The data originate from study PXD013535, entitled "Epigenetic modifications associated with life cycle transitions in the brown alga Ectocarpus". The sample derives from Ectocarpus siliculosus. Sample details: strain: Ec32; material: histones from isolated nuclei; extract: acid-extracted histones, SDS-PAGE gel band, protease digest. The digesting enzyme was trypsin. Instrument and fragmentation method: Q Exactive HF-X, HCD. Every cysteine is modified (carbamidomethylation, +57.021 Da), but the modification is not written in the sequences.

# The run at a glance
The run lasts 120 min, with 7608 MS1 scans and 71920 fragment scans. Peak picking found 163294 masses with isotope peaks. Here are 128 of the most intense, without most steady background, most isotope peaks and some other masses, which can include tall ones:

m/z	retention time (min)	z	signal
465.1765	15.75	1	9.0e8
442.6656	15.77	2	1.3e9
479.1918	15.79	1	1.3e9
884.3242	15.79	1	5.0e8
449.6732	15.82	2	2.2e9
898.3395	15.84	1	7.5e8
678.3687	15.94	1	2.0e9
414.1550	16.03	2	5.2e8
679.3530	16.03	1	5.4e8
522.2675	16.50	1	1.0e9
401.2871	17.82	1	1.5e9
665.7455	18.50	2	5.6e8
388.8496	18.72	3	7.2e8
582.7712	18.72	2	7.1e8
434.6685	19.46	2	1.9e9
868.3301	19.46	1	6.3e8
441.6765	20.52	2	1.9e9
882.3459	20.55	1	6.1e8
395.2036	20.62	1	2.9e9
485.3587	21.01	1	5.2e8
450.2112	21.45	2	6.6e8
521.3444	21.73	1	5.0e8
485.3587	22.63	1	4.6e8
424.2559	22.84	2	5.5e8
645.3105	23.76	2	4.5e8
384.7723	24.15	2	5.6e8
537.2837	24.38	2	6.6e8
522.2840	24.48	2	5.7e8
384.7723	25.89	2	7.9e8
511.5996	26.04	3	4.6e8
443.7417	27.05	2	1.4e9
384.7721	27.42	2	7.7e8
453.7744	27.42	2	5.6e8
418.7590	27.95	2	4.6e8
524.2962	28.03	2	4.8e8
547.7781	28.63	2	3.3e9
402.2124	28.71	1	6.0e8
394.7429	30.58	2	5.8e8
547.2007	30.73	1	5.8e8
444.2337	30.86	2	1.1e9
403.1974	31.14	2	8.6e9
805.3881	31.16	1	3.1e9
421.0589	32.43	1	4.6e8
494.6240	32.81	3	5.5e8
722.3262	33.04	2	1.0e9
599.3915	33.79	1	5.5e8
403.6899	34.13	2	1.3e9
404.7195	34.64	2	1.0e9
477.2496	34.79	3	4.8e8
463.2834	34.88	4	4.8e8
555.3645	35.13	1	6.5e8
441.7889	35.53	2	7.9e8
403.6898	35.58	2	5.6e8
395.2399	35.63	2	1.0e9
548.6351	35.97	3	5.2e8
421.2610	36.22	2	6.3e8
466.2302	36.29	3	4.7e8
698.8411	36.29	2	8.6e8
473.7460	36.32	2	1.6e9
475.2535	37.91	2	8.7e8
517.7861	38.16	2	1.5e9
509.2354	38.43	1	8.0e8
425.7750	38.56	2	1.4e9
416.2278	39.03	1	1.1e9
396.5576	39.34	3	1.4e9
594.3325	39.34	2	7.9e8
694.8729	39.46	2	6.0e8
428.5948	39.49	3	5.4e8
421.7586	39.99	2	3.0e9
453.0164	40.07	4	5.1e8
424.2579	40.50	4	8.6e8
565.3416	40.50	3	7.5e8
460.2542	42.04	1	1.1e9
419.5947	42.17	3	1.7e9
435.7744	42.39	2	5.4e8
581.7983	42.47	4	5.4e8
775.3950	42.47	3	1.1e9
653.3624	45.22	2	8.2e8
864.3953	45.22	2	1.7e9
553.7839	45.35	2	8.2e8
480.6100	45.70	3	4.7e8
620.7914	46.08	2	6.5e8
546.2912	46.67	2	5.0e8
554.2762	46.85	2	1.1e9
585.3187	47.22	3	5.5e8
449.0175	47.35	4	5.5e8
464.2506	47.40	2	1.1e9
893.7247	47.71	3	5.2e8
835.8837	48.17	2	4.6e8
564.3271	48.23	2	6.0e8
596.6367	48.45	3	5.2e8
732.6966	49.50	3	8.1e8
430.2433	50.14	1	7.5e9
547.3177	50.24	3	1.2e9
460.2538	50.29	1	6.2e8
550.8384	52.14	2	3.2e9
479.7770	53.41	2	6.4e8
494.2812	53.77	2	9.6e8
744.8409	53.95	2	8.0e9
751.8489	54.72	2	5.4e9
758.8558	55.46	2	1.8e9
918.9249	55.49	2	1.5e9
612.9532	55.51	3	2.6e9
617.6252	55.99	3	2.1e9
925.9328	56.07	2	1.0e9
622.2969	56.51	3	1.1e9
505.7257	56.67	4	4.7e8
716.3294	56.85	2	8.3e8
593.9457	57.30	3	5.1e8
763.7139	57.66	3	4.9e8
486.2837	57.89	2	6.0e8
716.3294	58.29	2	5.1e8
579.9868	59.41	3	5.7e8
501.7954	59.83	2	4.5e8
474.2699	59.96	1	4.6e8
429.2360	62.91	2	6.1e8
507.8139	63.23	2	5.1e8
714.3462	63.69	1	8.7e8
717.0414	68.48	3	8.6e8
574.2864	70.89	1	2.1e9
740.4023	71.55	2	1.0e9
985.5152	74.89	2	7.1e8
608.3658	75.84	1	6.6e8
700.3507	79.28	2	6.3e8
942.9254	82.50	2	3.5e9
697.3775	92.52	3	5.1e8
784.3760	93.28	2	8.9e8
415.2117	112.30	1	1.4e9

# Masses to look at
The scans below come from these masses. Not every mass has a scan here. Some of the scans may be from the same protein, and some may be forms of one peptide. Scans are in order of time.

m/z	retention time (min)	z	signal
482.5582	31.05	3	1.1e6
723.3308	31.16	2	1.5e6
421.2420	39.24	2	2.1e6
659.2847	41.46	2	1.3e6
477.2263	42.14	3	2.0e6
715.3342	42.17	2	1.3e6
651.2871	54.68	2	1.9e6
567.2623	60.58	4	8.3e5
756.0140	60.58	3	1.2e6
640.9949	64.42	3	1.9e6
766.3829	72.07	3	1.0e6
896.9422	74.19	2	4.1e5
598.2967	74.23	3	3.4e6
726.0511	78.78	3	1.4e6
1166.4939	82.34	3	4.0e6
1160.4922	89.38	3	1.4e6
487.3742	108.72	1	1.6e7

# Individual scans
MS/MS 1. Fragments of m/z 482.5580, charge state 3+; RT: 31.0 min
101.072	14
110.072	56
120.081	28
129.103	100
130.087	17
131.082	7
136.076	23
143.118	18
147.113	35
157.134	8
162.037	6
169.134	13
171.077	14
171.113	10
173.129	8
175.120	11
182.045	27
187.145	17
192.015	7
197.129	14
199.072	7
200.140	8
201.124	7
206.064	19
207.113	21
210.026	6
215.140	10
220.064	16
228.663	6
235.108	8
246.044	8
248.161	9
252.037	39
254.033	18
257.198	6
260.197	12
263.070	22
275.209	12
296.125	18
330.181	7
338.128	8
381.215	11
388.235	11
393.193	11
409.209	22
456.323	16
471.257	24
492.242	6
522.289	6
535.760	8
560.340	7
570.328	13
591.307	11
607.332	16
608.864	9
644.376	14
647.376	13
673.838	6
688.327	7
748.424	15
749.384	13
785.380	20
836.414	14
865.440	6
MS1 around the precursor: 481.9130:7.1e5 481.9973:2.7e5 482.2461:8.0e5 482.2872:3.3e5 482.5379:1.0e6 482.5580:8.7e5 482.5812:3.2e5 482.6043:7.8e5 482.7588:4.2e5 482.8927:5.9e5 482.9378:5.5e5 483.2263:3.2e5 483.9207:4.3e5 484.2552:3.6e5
Peptide: DM(ox)LSFSGTSNDKK
Est. probability: 99%
Competing matches: n/a
Protein: CS domain-containing protein (Esi_0301_0005, D8LKN6)
Ions assigned: 120.081 = Imm-F, 129.103 = y1-H2O, 130.087 = y1-NH3, 147.113 = y1, 199.072 = b2-CH4SO, 257.198 = y2-H2O, 263.070 = b2, 275.209 = y2, 492.242 = y9++, 535.760 = y10++, 591.307 = y5, 749.384 = y7, 836.414 = y8
Further peaks fit a co-eluting peptide: KNLDVQTSAQITK, charge 3, m/z 482.60; its peaks: 248.161 = y2, 471.257 = b4, 560.340 = y5, 570.328 = b5, 647.376 = y6, 748.424 = y7

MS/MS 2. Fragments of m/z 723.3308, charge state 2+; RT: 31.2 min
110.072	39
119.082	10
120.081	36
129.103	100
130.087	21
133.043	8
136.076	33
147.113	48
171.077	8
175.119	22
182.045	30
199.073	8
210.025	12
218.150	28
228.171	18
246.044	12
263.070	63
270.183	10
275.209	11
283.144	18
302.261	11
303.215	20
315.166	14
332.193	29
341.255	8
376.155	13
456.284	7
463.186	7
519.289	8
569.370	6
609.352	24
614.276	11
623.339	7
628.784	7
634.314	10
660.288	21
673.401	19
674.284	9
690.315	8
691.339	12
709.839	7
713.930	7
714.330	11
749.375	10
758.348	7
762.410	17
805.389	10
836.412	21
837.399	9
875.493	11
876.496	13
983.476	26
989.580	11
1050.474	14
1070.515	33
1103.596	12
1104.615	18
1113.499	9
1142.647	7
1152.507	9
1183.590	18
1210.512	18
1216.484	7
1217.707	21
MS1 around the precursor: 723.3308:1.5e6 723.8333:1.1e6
The same neutral mass as scan 1, in a different charge state and at about the same time. Recurring here: that scan's b2, y1, y2, y7 and y8.
Peptide: DM(ox)LSFSGTSNDKK
Est. probability: 99%
Competing matches: n/a
Protein: CS domain-containing protein (Esi_0301_0005, D8LKN6)
Ions assigned: 120.081 = Imm-F, 129.103 = y1-H2O, 130.087 = y1-NH3, 147.113 = y1, 199.073 = b2-CH4SO, 263.070 = b2, 275.209 = y2, 376.155 = b3, 463.186 = b4, 690.315 = b7-CH4SO, 691.339 = p-CH4SO++, 714.330 = p-H2O++, 749.375 = y7, 836.412 = y8, 983.476 = y9, 1070.515 = y10, 1183.590 = y11

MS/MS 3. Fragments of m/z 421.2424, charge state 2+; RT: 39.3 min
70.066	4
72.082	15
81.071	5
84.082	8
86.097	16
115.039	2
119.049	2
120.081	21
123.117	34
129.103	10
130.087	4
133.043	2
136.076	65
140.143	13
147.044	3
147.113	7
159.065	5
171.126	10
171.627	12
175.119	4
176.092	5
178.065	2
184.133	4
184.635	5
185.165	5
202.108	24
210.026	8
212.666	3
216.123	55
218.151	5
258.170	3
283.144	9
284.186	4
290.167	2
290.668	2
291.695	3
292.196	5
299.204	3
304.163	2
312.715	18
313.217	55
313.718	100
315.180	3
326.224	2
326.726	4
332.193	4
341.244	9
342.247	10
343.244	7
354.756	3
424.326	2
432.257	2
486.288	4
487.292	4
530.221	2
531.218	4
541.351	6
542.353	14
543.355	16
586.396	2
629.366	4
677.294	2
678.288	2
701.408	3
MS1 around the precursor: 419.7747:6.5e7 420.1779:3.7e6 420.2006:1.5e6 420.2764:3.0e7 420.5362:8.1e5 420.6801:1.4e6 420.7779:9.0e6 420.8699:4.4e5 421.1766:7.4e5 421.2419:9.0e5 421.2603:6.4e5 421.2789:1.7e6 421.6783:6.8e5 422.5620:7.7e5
Peptide: (ac)-AVNTAPVK
Est. probability: 80%
Competing matches: none of these 20%
Protein: CS domain-containing protein (Esi_0301_0005, D8LKN6), if the peptide is right
Ions assigned: 70.066 = Imm-P, 72.082 = Imm-V, 84.082 = Imm-K-NH3, 129.103 = y1-H2O, 130.087 = y1-NH3, 147.113 = y1, 315.180 = y6++, 629.366 = y6

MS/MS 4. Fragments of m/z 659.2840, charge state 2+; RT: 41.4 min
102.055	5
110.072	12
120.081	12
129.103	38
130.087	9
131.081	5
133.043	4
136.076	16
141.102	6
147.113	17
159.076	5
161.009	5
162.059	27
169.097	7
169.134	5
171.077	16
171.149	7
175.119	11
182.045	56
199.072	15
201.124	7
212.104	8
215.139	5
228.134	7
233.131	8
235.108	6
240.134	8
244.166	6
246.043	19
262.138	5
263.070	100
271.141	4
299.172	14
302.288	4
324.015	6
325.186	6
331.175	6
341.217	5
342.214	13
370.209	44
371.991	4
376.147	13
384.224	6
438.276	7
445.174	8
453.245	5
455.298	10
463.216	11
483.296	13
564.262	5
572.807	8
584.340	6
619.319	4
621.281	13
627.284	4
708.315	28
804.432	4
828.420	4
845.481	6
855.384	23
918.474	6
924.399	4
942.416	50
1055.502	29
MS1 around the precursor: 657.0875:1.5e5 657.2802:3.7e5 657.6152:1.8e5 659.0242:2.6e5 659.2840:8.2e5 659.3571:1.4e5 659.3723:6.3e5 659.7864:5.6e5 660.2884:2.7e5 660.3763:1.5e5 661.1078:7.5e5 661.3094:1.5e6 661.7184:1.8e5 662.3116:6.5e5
Relative to scan 2, this peptide measures about 128.09 Da lighter. Shared peaks include scan 2's b2 and y1. Shifted by that mass: scan 2's y7 to 621.281 (y6 here), y8 to 708.315 (y7 here), y9 to 855.384 (y8 here), y10 to 942.416 (y9 here), y11 to 1055.502 (y10 here).
Peptide: DM(ox)LSFSGTSNDK
Est. probability: 99%
Competing matches: n/a
Protein: CS domain-containing protein (Esi_0301_0005, D8LKN6)
Ions assigned: 120.081 = Imm-F, 129.103 = y1-H2O, 130.087 = y1-NH3, 147.113 = y1, 199.072 = b2-CH4SO, 262.138 = y2, 263.070 = b2, 445.174 = b4-H2O, 463.216 = y4, 564.262 = y5, 621.281 = y6, 627.284 = p-CH4SO++, 708.315 = y7, 855.384 = y8, 924.399 = y9-H2O, 942.416 = y9, 1055.502 = y10

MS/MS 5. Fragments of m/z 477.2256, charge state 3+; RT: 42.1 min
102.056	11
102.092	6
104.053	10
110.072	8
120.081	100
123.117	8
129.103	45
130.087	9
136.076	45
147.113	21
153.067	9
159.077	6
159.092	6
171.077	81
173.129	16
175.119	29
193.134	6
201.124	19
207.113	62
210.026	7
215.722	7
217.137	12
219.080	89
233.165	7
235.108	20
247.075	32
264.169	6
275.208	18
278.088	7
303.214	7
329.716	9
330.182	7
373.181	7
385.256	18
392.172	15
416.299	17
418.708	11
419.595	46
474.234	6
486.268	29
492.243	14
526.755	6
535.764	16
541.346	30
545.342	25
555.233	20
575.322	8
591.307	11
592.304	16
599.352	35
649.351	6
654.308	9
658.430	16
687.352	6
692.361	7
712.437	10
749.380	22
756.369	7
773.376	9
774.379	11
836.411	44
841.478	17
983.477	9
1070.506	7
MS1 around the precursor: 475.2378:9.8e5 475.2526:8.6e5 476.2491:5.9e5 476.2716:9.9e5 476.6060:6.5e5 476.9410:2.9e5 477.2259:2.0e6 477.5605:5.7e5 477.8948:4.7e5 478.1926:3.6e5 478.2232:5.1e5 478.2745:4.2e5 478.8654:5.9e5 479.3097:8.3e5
Compared with scan 2, the neutral mass is about 15.99 Da lighter. Recurring here: that scan's y1, y2, y7, y8, y9 and y10. Moved by the same mass: scan 2's b2 to 247.075.
Peptide: DMLSFSGTSNDKK
Est. probability: 99%
Competing matches: n/a
Protein: CS domain-containing protein (Esi_0301_0005, D8LKN6)
Ions assigned: 104.053 = Imm-M, 120.081 = Imm-F, 129.103 = y1-H2O, 130.087 = y1-NH3, 147.113 = y1, 219.080 = a2, 247.075 = b2, 275.208 = y2, 418.708 = y8++, 486.268 = y4-H2O, 492.243 = y9++, 526.755 = y10-H2O++, 535.764 = y10++, 591.307 = y5, 592.304 = y11++, 692.361 = y6, 749.380 = y7, 836.411 = y8, 983.477 = y9, 1070.506 = y10

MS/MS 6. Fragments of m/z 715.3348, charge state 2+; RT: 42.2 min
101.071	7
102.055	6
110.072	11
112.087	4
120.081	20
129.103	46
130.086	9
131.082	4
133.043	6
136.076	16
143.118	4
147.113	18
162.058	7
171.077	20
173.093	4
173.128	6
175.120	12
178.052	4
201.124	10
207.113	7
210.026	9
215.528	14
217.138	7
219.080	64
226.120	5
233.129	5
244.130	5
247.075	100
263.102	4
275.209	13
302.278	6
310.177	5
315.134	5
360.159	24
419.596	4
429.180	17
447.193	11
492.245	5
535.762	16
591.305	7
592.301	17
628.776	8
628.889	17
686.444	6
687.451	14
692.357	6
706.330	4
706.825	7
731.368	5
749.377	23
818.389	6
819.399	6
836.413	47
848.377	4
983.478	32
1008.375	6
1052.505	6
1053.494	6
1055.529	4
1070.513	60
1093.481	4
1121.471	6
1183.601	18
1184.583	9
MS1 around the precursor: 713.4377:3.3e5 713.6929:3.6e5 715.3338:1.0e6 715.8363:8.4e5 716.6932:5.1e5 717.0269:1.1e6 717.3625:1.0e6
Same neutral mass as scan 5, at another charge and at about the same time. The peaks in common include scan 5's y6, y7, y8, y9, y9++, y10, y10++ and y11++.
Peptide: DMLSFSGTSNDKK
Est. probability: 99%
Competing matches: n/a
Protein: CS domain-containing protein (Esi_0301_0005, D8LKN6)
Ions assigned: 120.081 = Imm-F, 129.103 = y1-H2O, 130.086 = y1-NH3, 147.113 = y1, 173.128 = internal-LS-CO, 201.124 = internal-LS, 219.080 = a2, 244.130 = internal-DK, 247.075 = b2, 275.209 = y2, 360.159 = b3, 429.180 = b4-H2O, 447.193 = b4, 492.245 = y9++, 535.762 = y10++, 591.305 = y5, 592.301 = y11++, 692.357 = y6, 706.330 = p-H2O++, 706.825 = p-NH3++, 731.368 = y7-H2O, 749.377 = y7, 836.413 = y8, 983.478 = y9, 1052.505 = y10-H2O, 1053.494 = y10-NH3, 1070.513 = y10, 1183.601 = y11

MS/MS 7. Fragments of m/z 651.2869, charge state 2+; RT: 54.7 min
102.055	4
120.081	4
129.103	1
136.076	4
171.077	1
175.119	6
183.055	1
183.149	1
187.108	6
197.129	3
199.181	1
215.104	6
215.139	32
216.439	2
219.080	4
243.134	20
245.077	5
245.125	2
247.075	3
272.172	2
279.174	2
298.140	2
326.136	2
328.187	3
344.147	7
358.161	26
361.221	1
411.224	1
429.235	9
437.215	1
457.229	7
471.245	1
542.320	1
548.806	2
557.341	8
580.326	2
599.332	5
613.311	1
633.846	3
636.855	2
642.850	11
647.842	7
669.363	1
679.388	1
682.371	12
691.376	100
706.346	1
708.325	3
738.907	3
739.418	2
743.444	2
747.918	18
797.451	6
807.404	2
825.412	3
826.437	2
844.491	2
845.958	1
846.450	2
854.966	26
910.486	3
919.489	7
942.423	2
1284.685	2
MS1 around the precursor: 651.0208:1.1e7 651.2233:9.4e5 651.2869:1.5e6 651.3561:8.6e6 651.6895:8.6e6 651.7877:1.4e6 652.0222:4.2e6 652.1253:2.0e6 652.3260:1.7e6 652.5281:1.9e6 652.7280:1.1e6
Relative to scan 4, the neutral mass is about 15.99 Da lighter. Recurring here: that scan's y7 and y9. Moved by the same mass: that scan's b2 to 247.075.
Peptide: DMLSFSGTSNDK
Est. probability: 90%
Competing matches: n/a
Protein: CS domain-containing protein (Esi_0301_0005, D8LKN6)
Ions assigned: 120.081 = Imm-F, 129.103 = y1-H2O, 219.080 = a2, 247.075 = b2, 708.325 = y7, 942.423 = y9

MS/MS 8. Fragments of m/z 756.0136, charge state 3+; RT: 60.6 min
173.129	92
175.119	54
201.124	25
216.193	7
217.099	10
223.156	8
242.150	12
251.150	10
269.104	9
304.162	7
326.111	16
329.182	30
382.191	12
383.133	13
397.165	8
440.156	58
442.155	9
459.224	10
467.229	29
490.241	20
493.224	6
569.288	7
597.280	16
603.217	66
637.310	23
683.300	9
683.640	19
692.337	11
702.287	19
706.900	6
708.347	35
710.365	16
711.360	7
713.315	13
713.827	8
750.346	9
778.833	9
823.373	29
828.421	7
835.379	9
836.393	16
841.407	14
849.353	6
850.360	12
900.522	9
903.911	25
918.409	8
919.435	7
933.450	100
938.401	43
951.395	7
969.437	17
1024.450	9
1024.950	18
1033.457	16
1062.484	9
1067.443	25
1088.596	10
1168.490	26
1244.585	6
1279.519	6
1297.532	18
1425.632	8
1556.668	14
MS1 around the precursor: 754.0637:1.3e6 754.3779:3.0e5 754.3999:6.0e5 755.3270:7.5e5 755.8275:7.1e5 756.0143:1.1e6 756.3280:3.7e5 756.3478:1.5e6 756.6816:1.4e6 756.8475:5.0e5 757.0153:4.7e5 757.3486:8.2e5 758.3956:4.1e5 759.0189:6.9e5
Peptide: SIQMHIMKETEDDAFWER
Est. probability: 99%
Competing matches: n/a
Protein: CS domain-containing protein (Esi_0301_0005, D8LKN6)
Ions assigned: 173.129 = a2, 175.119 = y1, 201.124 = b2, 223.156 = internal-HI-CO, 242.150 = internal-IQ, 251.150 = internal-HI, 269.104 = internal-MH, 304.162 = y2, 329.182 = b3, 382.191 = internal-MHI, 397.165 = internal-QMH, 490.241 = y3, 569.288 = a5, 597.280 = b5, 637.310 = y4, 708.347 = y5, 710.365 = b6, 713.315 = y11++, 713.827 = b12-NH3++, 778.833 = y12++, 823.373 = y6, 835.379 = y13++, 841.407 = b7, 903.911 = y14++, 938.401 = y7, 969.437 = y15++, 1024.450 = y16-H2O++, 1024.950 = y16-NH3++, 1033.457 = y16++, 1067.443 = y8, 1168.490 = y9, 1279.519 = y10-H2O, 1297.532 = y10, 1425.632 = y11, 1556.668 = y12

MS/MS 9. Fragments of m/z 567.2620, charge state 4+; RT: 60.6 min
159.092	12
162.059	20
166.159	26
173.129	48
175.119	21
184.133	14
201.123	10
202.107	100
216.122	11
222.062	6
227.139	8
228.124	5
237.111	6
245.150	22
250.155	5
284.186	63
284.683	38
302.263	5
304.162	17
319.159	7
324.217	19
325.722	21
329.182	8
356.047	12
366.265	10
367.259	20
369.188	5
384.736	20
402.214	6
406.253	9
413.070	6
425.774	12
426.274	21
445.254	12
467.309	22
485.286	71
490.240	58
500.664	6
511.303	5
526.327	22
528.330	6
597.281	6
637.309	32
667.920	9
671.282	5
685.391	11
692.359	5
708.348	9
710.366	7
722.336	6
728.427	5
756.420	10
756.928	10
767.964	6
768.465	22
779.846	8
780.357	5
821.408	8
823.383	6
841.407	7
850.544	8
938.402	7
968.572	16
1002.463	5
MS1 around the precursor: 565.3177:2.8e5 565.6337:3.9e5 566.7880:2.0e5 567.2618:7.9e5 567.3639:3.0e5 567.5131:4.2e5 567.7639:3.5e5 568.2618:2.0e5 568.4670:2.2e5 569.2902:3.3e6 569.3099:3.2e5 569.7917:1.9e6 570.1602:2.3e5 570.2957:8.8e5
The same neutral mass as scan 8, in a different charge state and at about the same time. The peaks in common include scan 8's b7, y1, y2, y3, y4, y5, y6 and y7.
Peptide: SIQMHIMKETEDDAFWER
Est. probability: 99%
Competing matches: n/a
Protein: CS domain-containing protein (Esi_0301_0005, D8LKN6)
Ions assigned: 159.092 = Imm-W, 173.129 = a2, 175.119 = y1, 201.123 = b2, 237.111 = y3-NH3++, 304.162 = y2, 319.159 = y4++, 329.182 = b3, 490.240 = y3, 597.281 = b5, 637.309 = y4, 692.359 = b6-H2O, 708.348 = y5, 710.366 = b6, 722.336 = b12++, 779.846 = b13++, 823.383 = y6, 841.407 = b7, 938.402 = y7

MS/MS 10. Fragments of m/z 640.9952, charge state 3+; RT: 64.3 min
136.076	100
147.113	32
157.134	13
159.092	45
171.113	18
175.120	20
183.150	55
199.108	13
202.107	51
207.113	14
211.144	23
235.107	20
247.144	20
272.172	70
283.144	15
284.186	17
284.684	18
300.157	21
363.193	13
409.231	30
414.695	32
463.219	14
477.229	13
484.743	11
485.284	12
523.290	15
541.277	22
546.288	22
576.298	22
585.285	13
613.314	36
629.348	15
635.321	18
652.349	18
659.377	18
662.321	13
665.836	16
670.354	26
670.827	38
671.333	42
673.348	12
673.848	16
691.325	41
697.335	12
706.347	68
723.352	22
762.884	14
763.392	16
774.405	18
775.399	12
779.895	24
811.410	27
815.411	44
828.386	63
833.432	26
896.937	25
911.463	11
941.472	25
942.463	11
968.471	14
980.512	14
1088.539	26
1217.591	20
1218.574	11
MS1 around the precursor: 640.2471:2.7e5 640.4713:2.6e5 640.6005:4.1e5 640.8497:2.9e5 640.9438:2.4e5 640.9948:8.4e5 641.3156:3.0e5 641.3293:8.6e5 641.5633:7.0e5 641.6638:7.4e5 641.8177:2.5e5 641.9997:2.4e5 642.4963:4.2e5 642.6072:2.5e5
Peptide: KYALDLEFLHDVNSEK
Est. probability: 99%
Competing matches: n/a
Protein: CS domain-containing protein (Esi_0301_0005, D8LKN6)
Ions assigned: 136.076 = Imm-Y, 147.113 = y1, 300.157 = internal-ALD, 363.193 = y3, 414.695 = y7++, 463.219 = internal-YALD, 477.229 = y4, 576.298 = y5, 635.321 = p-NH3+++, 665.836 = y11++, 673.348 = b11++, 673.848 = b11++ isotope, 691.325 = y6, 723.352 = y12++, 779.895 = b13++, 815.411 = y14++, 828.386 = y7, 833.432 = b7, 896.937 = y15++, 941.472 = y8, 980.512 = b8, 1088.539 = y9, 1217.591 = y10

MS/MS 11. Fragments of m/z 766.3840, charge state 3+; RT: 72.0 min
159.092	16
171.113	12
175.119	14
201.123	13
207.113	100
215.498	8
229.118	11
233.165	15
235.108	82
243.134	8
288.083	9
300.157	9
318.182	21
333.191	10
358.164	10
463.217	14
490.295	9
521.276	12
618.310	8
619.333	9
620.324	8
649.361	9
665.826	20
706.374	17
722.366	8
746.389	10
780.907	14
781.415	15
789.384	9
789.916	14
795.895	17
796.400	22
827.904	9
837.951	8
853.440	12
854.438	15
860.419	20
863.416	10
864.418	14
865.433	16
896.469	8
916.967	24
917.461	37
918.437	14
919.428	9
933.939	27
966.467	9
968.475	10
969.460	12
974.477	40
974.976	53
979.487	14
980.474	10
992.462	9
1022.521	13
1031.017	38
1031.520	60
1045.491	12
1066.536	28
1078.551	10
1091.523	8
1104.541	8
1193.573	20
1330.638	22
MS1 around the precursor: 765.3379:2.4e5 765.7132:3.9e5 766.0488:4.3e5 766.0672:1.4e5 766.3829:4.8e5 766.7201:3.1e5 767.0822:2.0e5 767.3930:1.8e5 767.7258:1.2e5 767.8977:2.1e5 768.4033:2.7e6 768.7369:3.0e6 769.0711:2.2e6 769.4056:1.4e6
Peptide: YALDLEFLHDVNSEKSTWK at M+2
Est. probability: 99%
Competing matches: n/a
Protein: CS domain-containing protein (Esi_0301_0005, D8LKN6)
Ions assigned: 159.092 = Imm-W, 201.123 = internal-LD-CO, 207.113 = a2, 229.118 = internal-LD, 235.108 = b2, 243.134 = internal-LE, 300.157 = internal-ALD, 333.191 = y2, 463.217 = b4, 521.276 = y4, 649.361 = y5, 665.826 = y11++, 722.366 = y12++, 795.895 = y13++, 796.400 = y13++ isotope, 860.419 = y14++, 865.433 = y7, 916.967 = y15++, 917.461 = y15++ isotope, 974.477 = y16++, 974.976 = y16++ isotope, 979.487 = y8, 1031.017 = y17++, 1031.520 = y17++ isotope, 1066.536 = y18++, 1078.551 = y9, 1193.573 = y10, 1330.638 = y11

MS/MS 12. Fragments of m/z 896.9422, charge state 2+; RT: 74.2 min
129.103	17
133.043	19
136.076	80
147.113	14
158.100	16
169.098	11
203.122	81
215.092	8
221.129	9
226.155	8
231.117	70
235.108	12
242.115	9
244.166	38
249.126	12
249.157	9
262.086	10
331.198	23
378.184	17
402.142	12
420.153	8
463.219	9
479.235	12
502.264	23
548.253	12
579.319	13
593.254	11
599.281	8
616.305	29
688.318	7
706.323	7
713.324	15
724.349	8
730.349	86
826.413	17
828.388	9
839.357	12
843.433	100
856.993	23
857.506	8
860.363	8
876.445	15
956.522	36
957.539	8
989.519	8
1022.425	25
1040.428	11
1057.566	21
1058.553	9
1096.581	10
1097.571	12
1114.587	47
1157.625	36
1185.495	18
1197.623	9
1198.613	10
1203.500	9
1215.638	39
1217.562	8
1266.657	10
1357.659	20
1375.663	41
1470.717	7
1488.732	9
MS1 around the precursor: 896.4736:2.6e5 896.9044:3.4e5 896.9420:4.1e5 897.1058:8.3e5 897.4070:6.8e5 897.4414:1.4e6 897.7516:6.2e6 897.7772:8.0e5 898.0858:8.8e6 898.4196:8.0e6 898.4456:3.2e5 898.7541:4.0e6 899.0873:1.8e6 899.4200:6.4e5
Peptide: YALDLEFLHDVNSEK
Est. probability: 90%
Competing matches: n/a
Protein: CS domain-containing protein (Esi_0301_0005, D8LKN6)
Ions assigned: 129.103 = y1-H2O, 136.076 = Imm-Y, 147.113 = y1, 235.108 = b2, 463.219 = b4, 828.388 = y7
Further peaks fit a co-eluting peptide: MVFTSSADGGSYICTGTLLNNGNSPK, charge 3, m/z 897.75; its peaks: 231.117 = b2, 244.166 = y2, 331.198 = y3, 378.184 = b3, 479.235 = b4, 502.264 = y5, 616.305 = y6, 730.349 = y7, 839.357 = b8, 843.433 = y8, 956.522 = y9, 1040.428 = b11, 1057.566 = y10, 1114.587 = y11, 1203.500 = b12, 1215.638 = y12, 1375.663 = y13

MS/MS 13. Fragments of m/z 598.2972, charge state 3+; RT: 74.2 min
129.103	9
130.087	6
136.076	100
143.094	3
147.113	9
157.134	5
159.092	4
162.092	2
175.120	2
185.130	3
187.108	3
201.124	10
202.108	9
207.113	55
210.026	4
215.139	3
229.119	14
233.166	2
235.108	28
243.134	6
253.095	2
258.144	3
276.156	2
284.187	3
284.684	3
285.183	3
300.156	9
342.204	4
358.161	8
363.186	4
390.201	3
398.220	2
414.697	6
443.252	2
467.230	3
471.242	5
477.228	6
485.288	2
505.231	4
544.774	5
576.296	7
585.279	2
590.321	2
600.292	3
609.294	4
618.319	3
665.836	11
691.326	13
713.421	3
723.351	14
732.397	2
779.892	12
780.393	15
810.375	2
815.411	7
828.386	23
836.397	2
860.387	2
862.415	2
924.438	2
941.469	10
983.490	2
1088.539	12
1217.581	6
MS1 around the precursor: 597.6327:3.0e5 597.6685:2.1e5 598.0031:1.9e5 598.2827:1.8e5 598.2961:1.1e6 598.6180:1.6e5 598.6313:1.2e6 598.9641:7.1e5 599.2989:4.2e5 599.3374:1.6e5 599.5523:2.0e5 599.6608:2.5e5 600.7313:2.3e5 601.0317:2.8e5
Same neutral mass as scan 12, at another charge and at about the same time. Recurring here: scan 12's b2, y1 and y7.
Peptide: YALDLEFLHDVNSEK
Est. probability: 99%
Competing matches: n/a
Protein: CS domain-containing protein (Esi_0301_0005, D8LKN6)
Ions assigned: 129.103 = y1-H2O, 130.087 = y1-NH3, 136.076 = Imm-Y, 147.113 = y1, 157.134 = internal-AL-CO, 185.130 = internal-AL, 201.124 = internal-LD-CO, 207.113 = a2, 215.139 = internal-LE-CO, 229.119 = internal-LD, 235.108 = b2, 243.134 = internal-LE, 253.095 = internal-HD, 258.144 = y2-H2O, 276.156 = y2, 300.156 = internal-ALD, 342.204 = internal-LDL, 358.161 = internal-DLE, 363.186 = y3, 390.201 = internal-LEF, 398.220 = internal-FLH, 414.697 = y7++, 471.242 = y8++, 477.228 = y4, 505.231 = internal-DLEF, 544.774 = y9++, 600.292 = b10-H2O++, 609.294 = b10++, 665.836 = y11++, 691.326 = y6, 723.351 = y12++, 779.892 = y13++, 780.393 = y13++ isotope, 810.375 = y7-H2O, 815.411 = y14++, 828.386 = y7, 924.438 = y8-NH3, 941.469 = y8, 1088.539 = y9, 1217.581 = b10

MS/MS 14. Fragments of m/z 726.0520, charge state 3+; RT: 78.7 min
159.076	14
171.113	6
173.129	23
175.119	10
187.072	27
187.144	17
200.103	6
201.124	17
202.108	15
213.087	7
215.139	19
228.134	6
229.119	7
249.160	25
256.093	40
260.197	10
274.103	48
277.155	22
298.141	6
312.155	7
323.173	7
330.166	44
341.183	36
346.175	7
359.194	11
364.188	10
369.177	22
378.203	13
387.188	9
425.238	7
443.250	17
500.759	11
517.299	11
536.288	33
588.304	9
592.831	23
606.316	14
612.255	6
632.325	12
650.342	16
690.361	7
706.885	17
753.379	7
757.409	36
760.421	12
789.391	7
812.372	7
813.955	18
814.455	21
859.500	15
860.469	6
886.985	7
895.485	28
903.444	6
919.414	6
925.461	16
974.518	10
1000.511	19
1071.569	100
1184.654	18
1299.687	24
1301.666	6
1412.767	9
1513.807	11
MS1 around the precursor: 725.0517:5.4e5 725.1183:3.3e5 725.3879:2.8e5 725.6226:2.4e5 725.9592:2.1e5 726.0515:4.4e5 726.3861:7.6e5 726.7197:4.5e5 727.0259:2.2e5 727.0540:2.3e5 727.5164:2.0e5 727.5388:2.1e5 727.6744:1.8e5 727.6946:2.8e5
Peptide: ADSIYLTLDLPDVKDEQLK
Est. probability: 99%
Competing matches: n/a
Protein: CS domain-containing protein (Esi_0301_0005, D8LKN6)
Ions assigned: 159.076 = a2, 173.129 = internal-SI-CO, 187.072 = b2, 187.144 = internal-LT-CO, 201.124 = internal-SI, 213.087 = internal-PD, 215.139 = internal-LT, 229.119 = internal-LD, 249.160 = internal-IY-CO, 256.093 = b3-H2O, 260.197 = y2, 274.103 = b3, 277.155 = internal-IY, 312.155 = internal-PDV, 330.166 = internal-TLD, 346.175 = internal-SIY-H2O, 359.194 = a4, 364.188 = internal-SIY, 369.177 = b4-H2O, 378.203 = internal-YLT, 387.188 = b4, 425.238 = internal-LPDV, 443.250 = internal-LTLD, 517.299 = y4, 536.288 = y9++, 592.831 = y10++, 632.325 = y5, 650.342 = y11++, 706.885 = y12++, 757.409 = y13++, 760.421 = y6, 813.955 = y14++, 814.455 = y14++ isotope, 895.485 = y15++, 974.518 = y8, 1071.569 = y9, 1184.654 = y10, 1299.687 = y11, 1412.767 = y12, 1513.807 = y13

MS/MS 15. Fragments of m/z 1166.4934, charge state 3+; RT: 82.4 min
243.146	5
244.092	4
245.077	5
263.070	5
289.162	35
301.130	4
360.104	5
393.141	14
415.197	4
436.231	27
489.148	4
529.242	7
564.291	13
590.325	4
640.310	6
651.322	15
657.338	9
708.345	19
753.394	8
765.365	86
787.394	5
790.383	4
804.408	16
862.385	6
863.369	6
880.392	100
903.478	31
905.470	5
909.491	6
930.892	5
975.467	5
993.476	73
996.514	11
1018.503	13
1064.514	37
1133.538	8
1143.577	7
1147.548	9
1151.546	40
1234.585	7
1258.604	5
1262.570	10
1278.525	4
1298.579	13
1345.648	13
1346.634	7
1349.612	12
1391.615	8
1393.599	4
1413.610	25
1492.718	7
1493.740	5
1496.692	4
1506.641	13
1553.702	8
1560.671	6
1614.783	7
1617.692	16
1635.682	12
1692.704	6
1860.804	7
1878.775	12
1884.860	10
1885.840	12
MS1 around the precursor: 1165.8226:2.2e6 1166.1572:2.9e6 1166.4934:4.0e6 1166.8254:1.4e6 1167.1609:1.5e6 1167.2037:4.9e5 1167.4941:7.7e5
Peptide: IDWNKFVDEDEDEGGEGFDM(ox)SALDGGSQFGGR at M+2
Est. probability: 99%
Competing matches: n/a
Protein: CS domain-containing protein (Esi_0301_0005, D8LKN6)
Ions assigned: 243.146 = internal-NK, 244.092 = internal-EGG, 245.077 = internal-DE, 263.070 = internal-DM(ox), 289.162 = y3, 301.130 = internal-WN, 360.104 = internal-DED, 415.197 = b3, 436.231 = y4, 489.148 = internal-DEDE, 529.242 = b4, 564.291 = y5, 640.310 = b5-NH3, 651.322 = y6, 657.338 = b5, 708.345 = y7, 765.365 = y8, 804.408 = b6, 862.385 = y9-H2O, 863.369 = y9-NH3, 880.392 = y9, 903.478 = b7, 930.892 = y19++, 975.467 = y10-H2O, 993.476 = y10, 1018.503 = b8, 1064.514 = y11, 1133.538 = y12-H2O, 1147.548 = b9, 1151.546 = y12, 1234.585 = y13-CH4SO, 1262.570 = b10, 1298.579 = y13, 1349.612 = y14-CH4SO, 1391.615 = b11, 1413.610 = y14, 1506.641 = b12, 1553.702 = y16-CH4SO, 1560.671 = y15, 1617.692 = y16, 1635.682 = b13, 1692.704 = b14, 1878.775 = b16

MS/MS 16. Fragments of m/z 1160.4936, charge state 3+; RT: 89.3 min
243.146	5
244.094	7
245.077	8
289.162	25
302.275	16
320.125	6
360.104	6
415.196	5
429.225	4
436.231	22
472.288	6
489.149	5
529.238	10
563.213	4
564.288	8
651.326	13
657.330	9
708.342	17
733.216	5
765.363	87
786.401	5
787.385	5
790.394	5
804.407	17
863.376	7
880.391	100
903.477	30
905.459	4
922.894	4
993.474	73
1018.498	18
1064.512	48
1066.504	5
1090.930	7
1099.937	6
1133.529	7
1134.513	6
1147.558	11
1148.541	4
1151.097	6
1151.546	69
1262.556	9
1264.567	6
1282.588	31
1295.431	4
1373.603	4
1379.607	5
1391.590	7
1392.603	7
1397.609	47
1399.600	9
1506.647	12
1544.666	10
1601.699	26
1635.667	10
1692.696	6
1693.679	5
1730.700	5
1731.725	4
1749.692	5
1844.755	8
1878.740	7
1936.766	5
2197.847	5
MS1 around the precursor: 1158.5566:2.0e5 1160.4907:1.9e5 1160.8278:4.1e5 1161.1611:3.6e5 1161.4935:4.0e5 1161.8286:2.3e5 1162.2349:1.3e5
Peptide: IDWNKFVDEDEDEGGEGFDMSALDGGSQFGGR
Est. probability: 99%
Competing matches: n/a
Protein: CS domain-containing protein (Esi_0301_0005, D8LKN6)
Ions assigned: 243.146 = internal-NK, 244.094 = internal-EGG, 245.077 = internal-DE, 289.162 = y3, 320.125 = internal-GFD, 360.104 = internal-DED, 415.196 = b3, 429.225 = internal-WNK, 436.231 = y4, 489.149 = internal-DEDE, 529.238 = b4, 564.288 = y5, 651.326 = y6, 657.330 = b5, 708.342 = y7, 765.363 = y8, 786.401 = b6-H2O, 787.385 = b6-NH3, 804.407 = b6, 863.376 = y9-NH3, 880.391 = y9, 903.477 = b7, 922.894 = y19++, 993.474 = y10, 1018.498 = b8, 1064.512 = y11, 1090.930 = b19-NH3++, 1133.529 = y12-H2O, 1134.513 = y12-NH3, 1147.558 = b9, 1151.546 = y12, 1262.556 = b10, 1264.567 = y13-H2O, 1282.588 = y13, 1373.603 = b11-H2O, 1379.607 = y14-H2O, 1391.590 = b11, 1392.603 = b11 isotope, 1397.609 = y14, 1506.647 = b12, 1544.666 = y15, 1601.699 = y16, 1635.667 = b13, 1692.696 = b14, 1731.725 = b15-H2O, 1749.692 = b15, 1844.755 = y19, 1878.740 = b16, 2197.847 = b19

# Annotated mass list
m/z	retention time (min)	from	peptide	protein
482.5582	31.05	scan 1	DM(ox)LSFSGTSNDKK	CS domain-containing protein (D8LKN6)
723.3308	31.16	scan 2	DM(ox)LSFSGTSNDKK	CS domain-containing protein (D8LKN6)
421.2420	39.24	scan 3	(ac)-AVNTAPVK (uncertain)	CS domain-containing protein (D8LKN6), if the peptide is right
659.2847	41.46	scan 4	DM(ox)LSFSGTSNDK	CS domain-containing protein (D8LKN6)
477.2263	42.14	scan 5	DMLSFSGTSNDKK	CS domain-containing protein (D8LKN6)
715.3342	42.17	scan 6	DMLSFSGTSNDKK	CS domain-containing protein (D8LKN6)
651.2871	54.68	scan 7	DMLSFSGTSNDK	CS domain-containing protein (D8LKN6)
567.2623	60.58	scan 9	SIQMHIMKETEDDAFWER	CS domain-containing protein (D8LKN6)
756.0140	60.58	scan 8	SIQMHIMKETEDDAFWER	CS domain-containing protein (D8LKN6)
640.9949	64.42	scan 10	KYALDLEFLHDVNSEK	CS domain-containing protein (D8LKN6)
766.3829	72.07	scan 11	YALDLEFLHDVNSEKSTWK at M+2	CS domain-containing protein (D8LKN6)
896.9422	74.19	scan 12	YALDLEFLHDVNSEK	CS domain-containing protein (D8LKN6)
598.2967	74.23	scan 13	YALDLEFLHDVNSEK	CS domain-containing protein (D8LKN6)
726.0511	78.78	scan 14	ADSIYLTLDLPDVKDEQLK	CS domain-containing protein (D8LKN6)
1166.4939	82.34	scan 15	IDWNKFVDEDEDEGGEGFDM(ox)SALDGGSQFGGR at M+2	CS domain-containing protein (D8LKN6)
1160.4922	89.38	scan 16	IDWNKFVDEDEDEGGEGFDMSALDGGSQFGGR	CS domain-containing protein (D8LKN6)
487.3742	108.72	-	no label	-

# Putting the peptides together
- Scans 1, 2, 4, 5, 6, 7, 8, 9, 10, 11, 12, 13, 14, 15 and 16: 8 peptides of CS domain-containing protein (Esi_0301_0005, D8LKN6). These scans cover residues 14-32, 36-67, 72-89 and 103-134 of its 237 residues. Scan 3 may belong here too.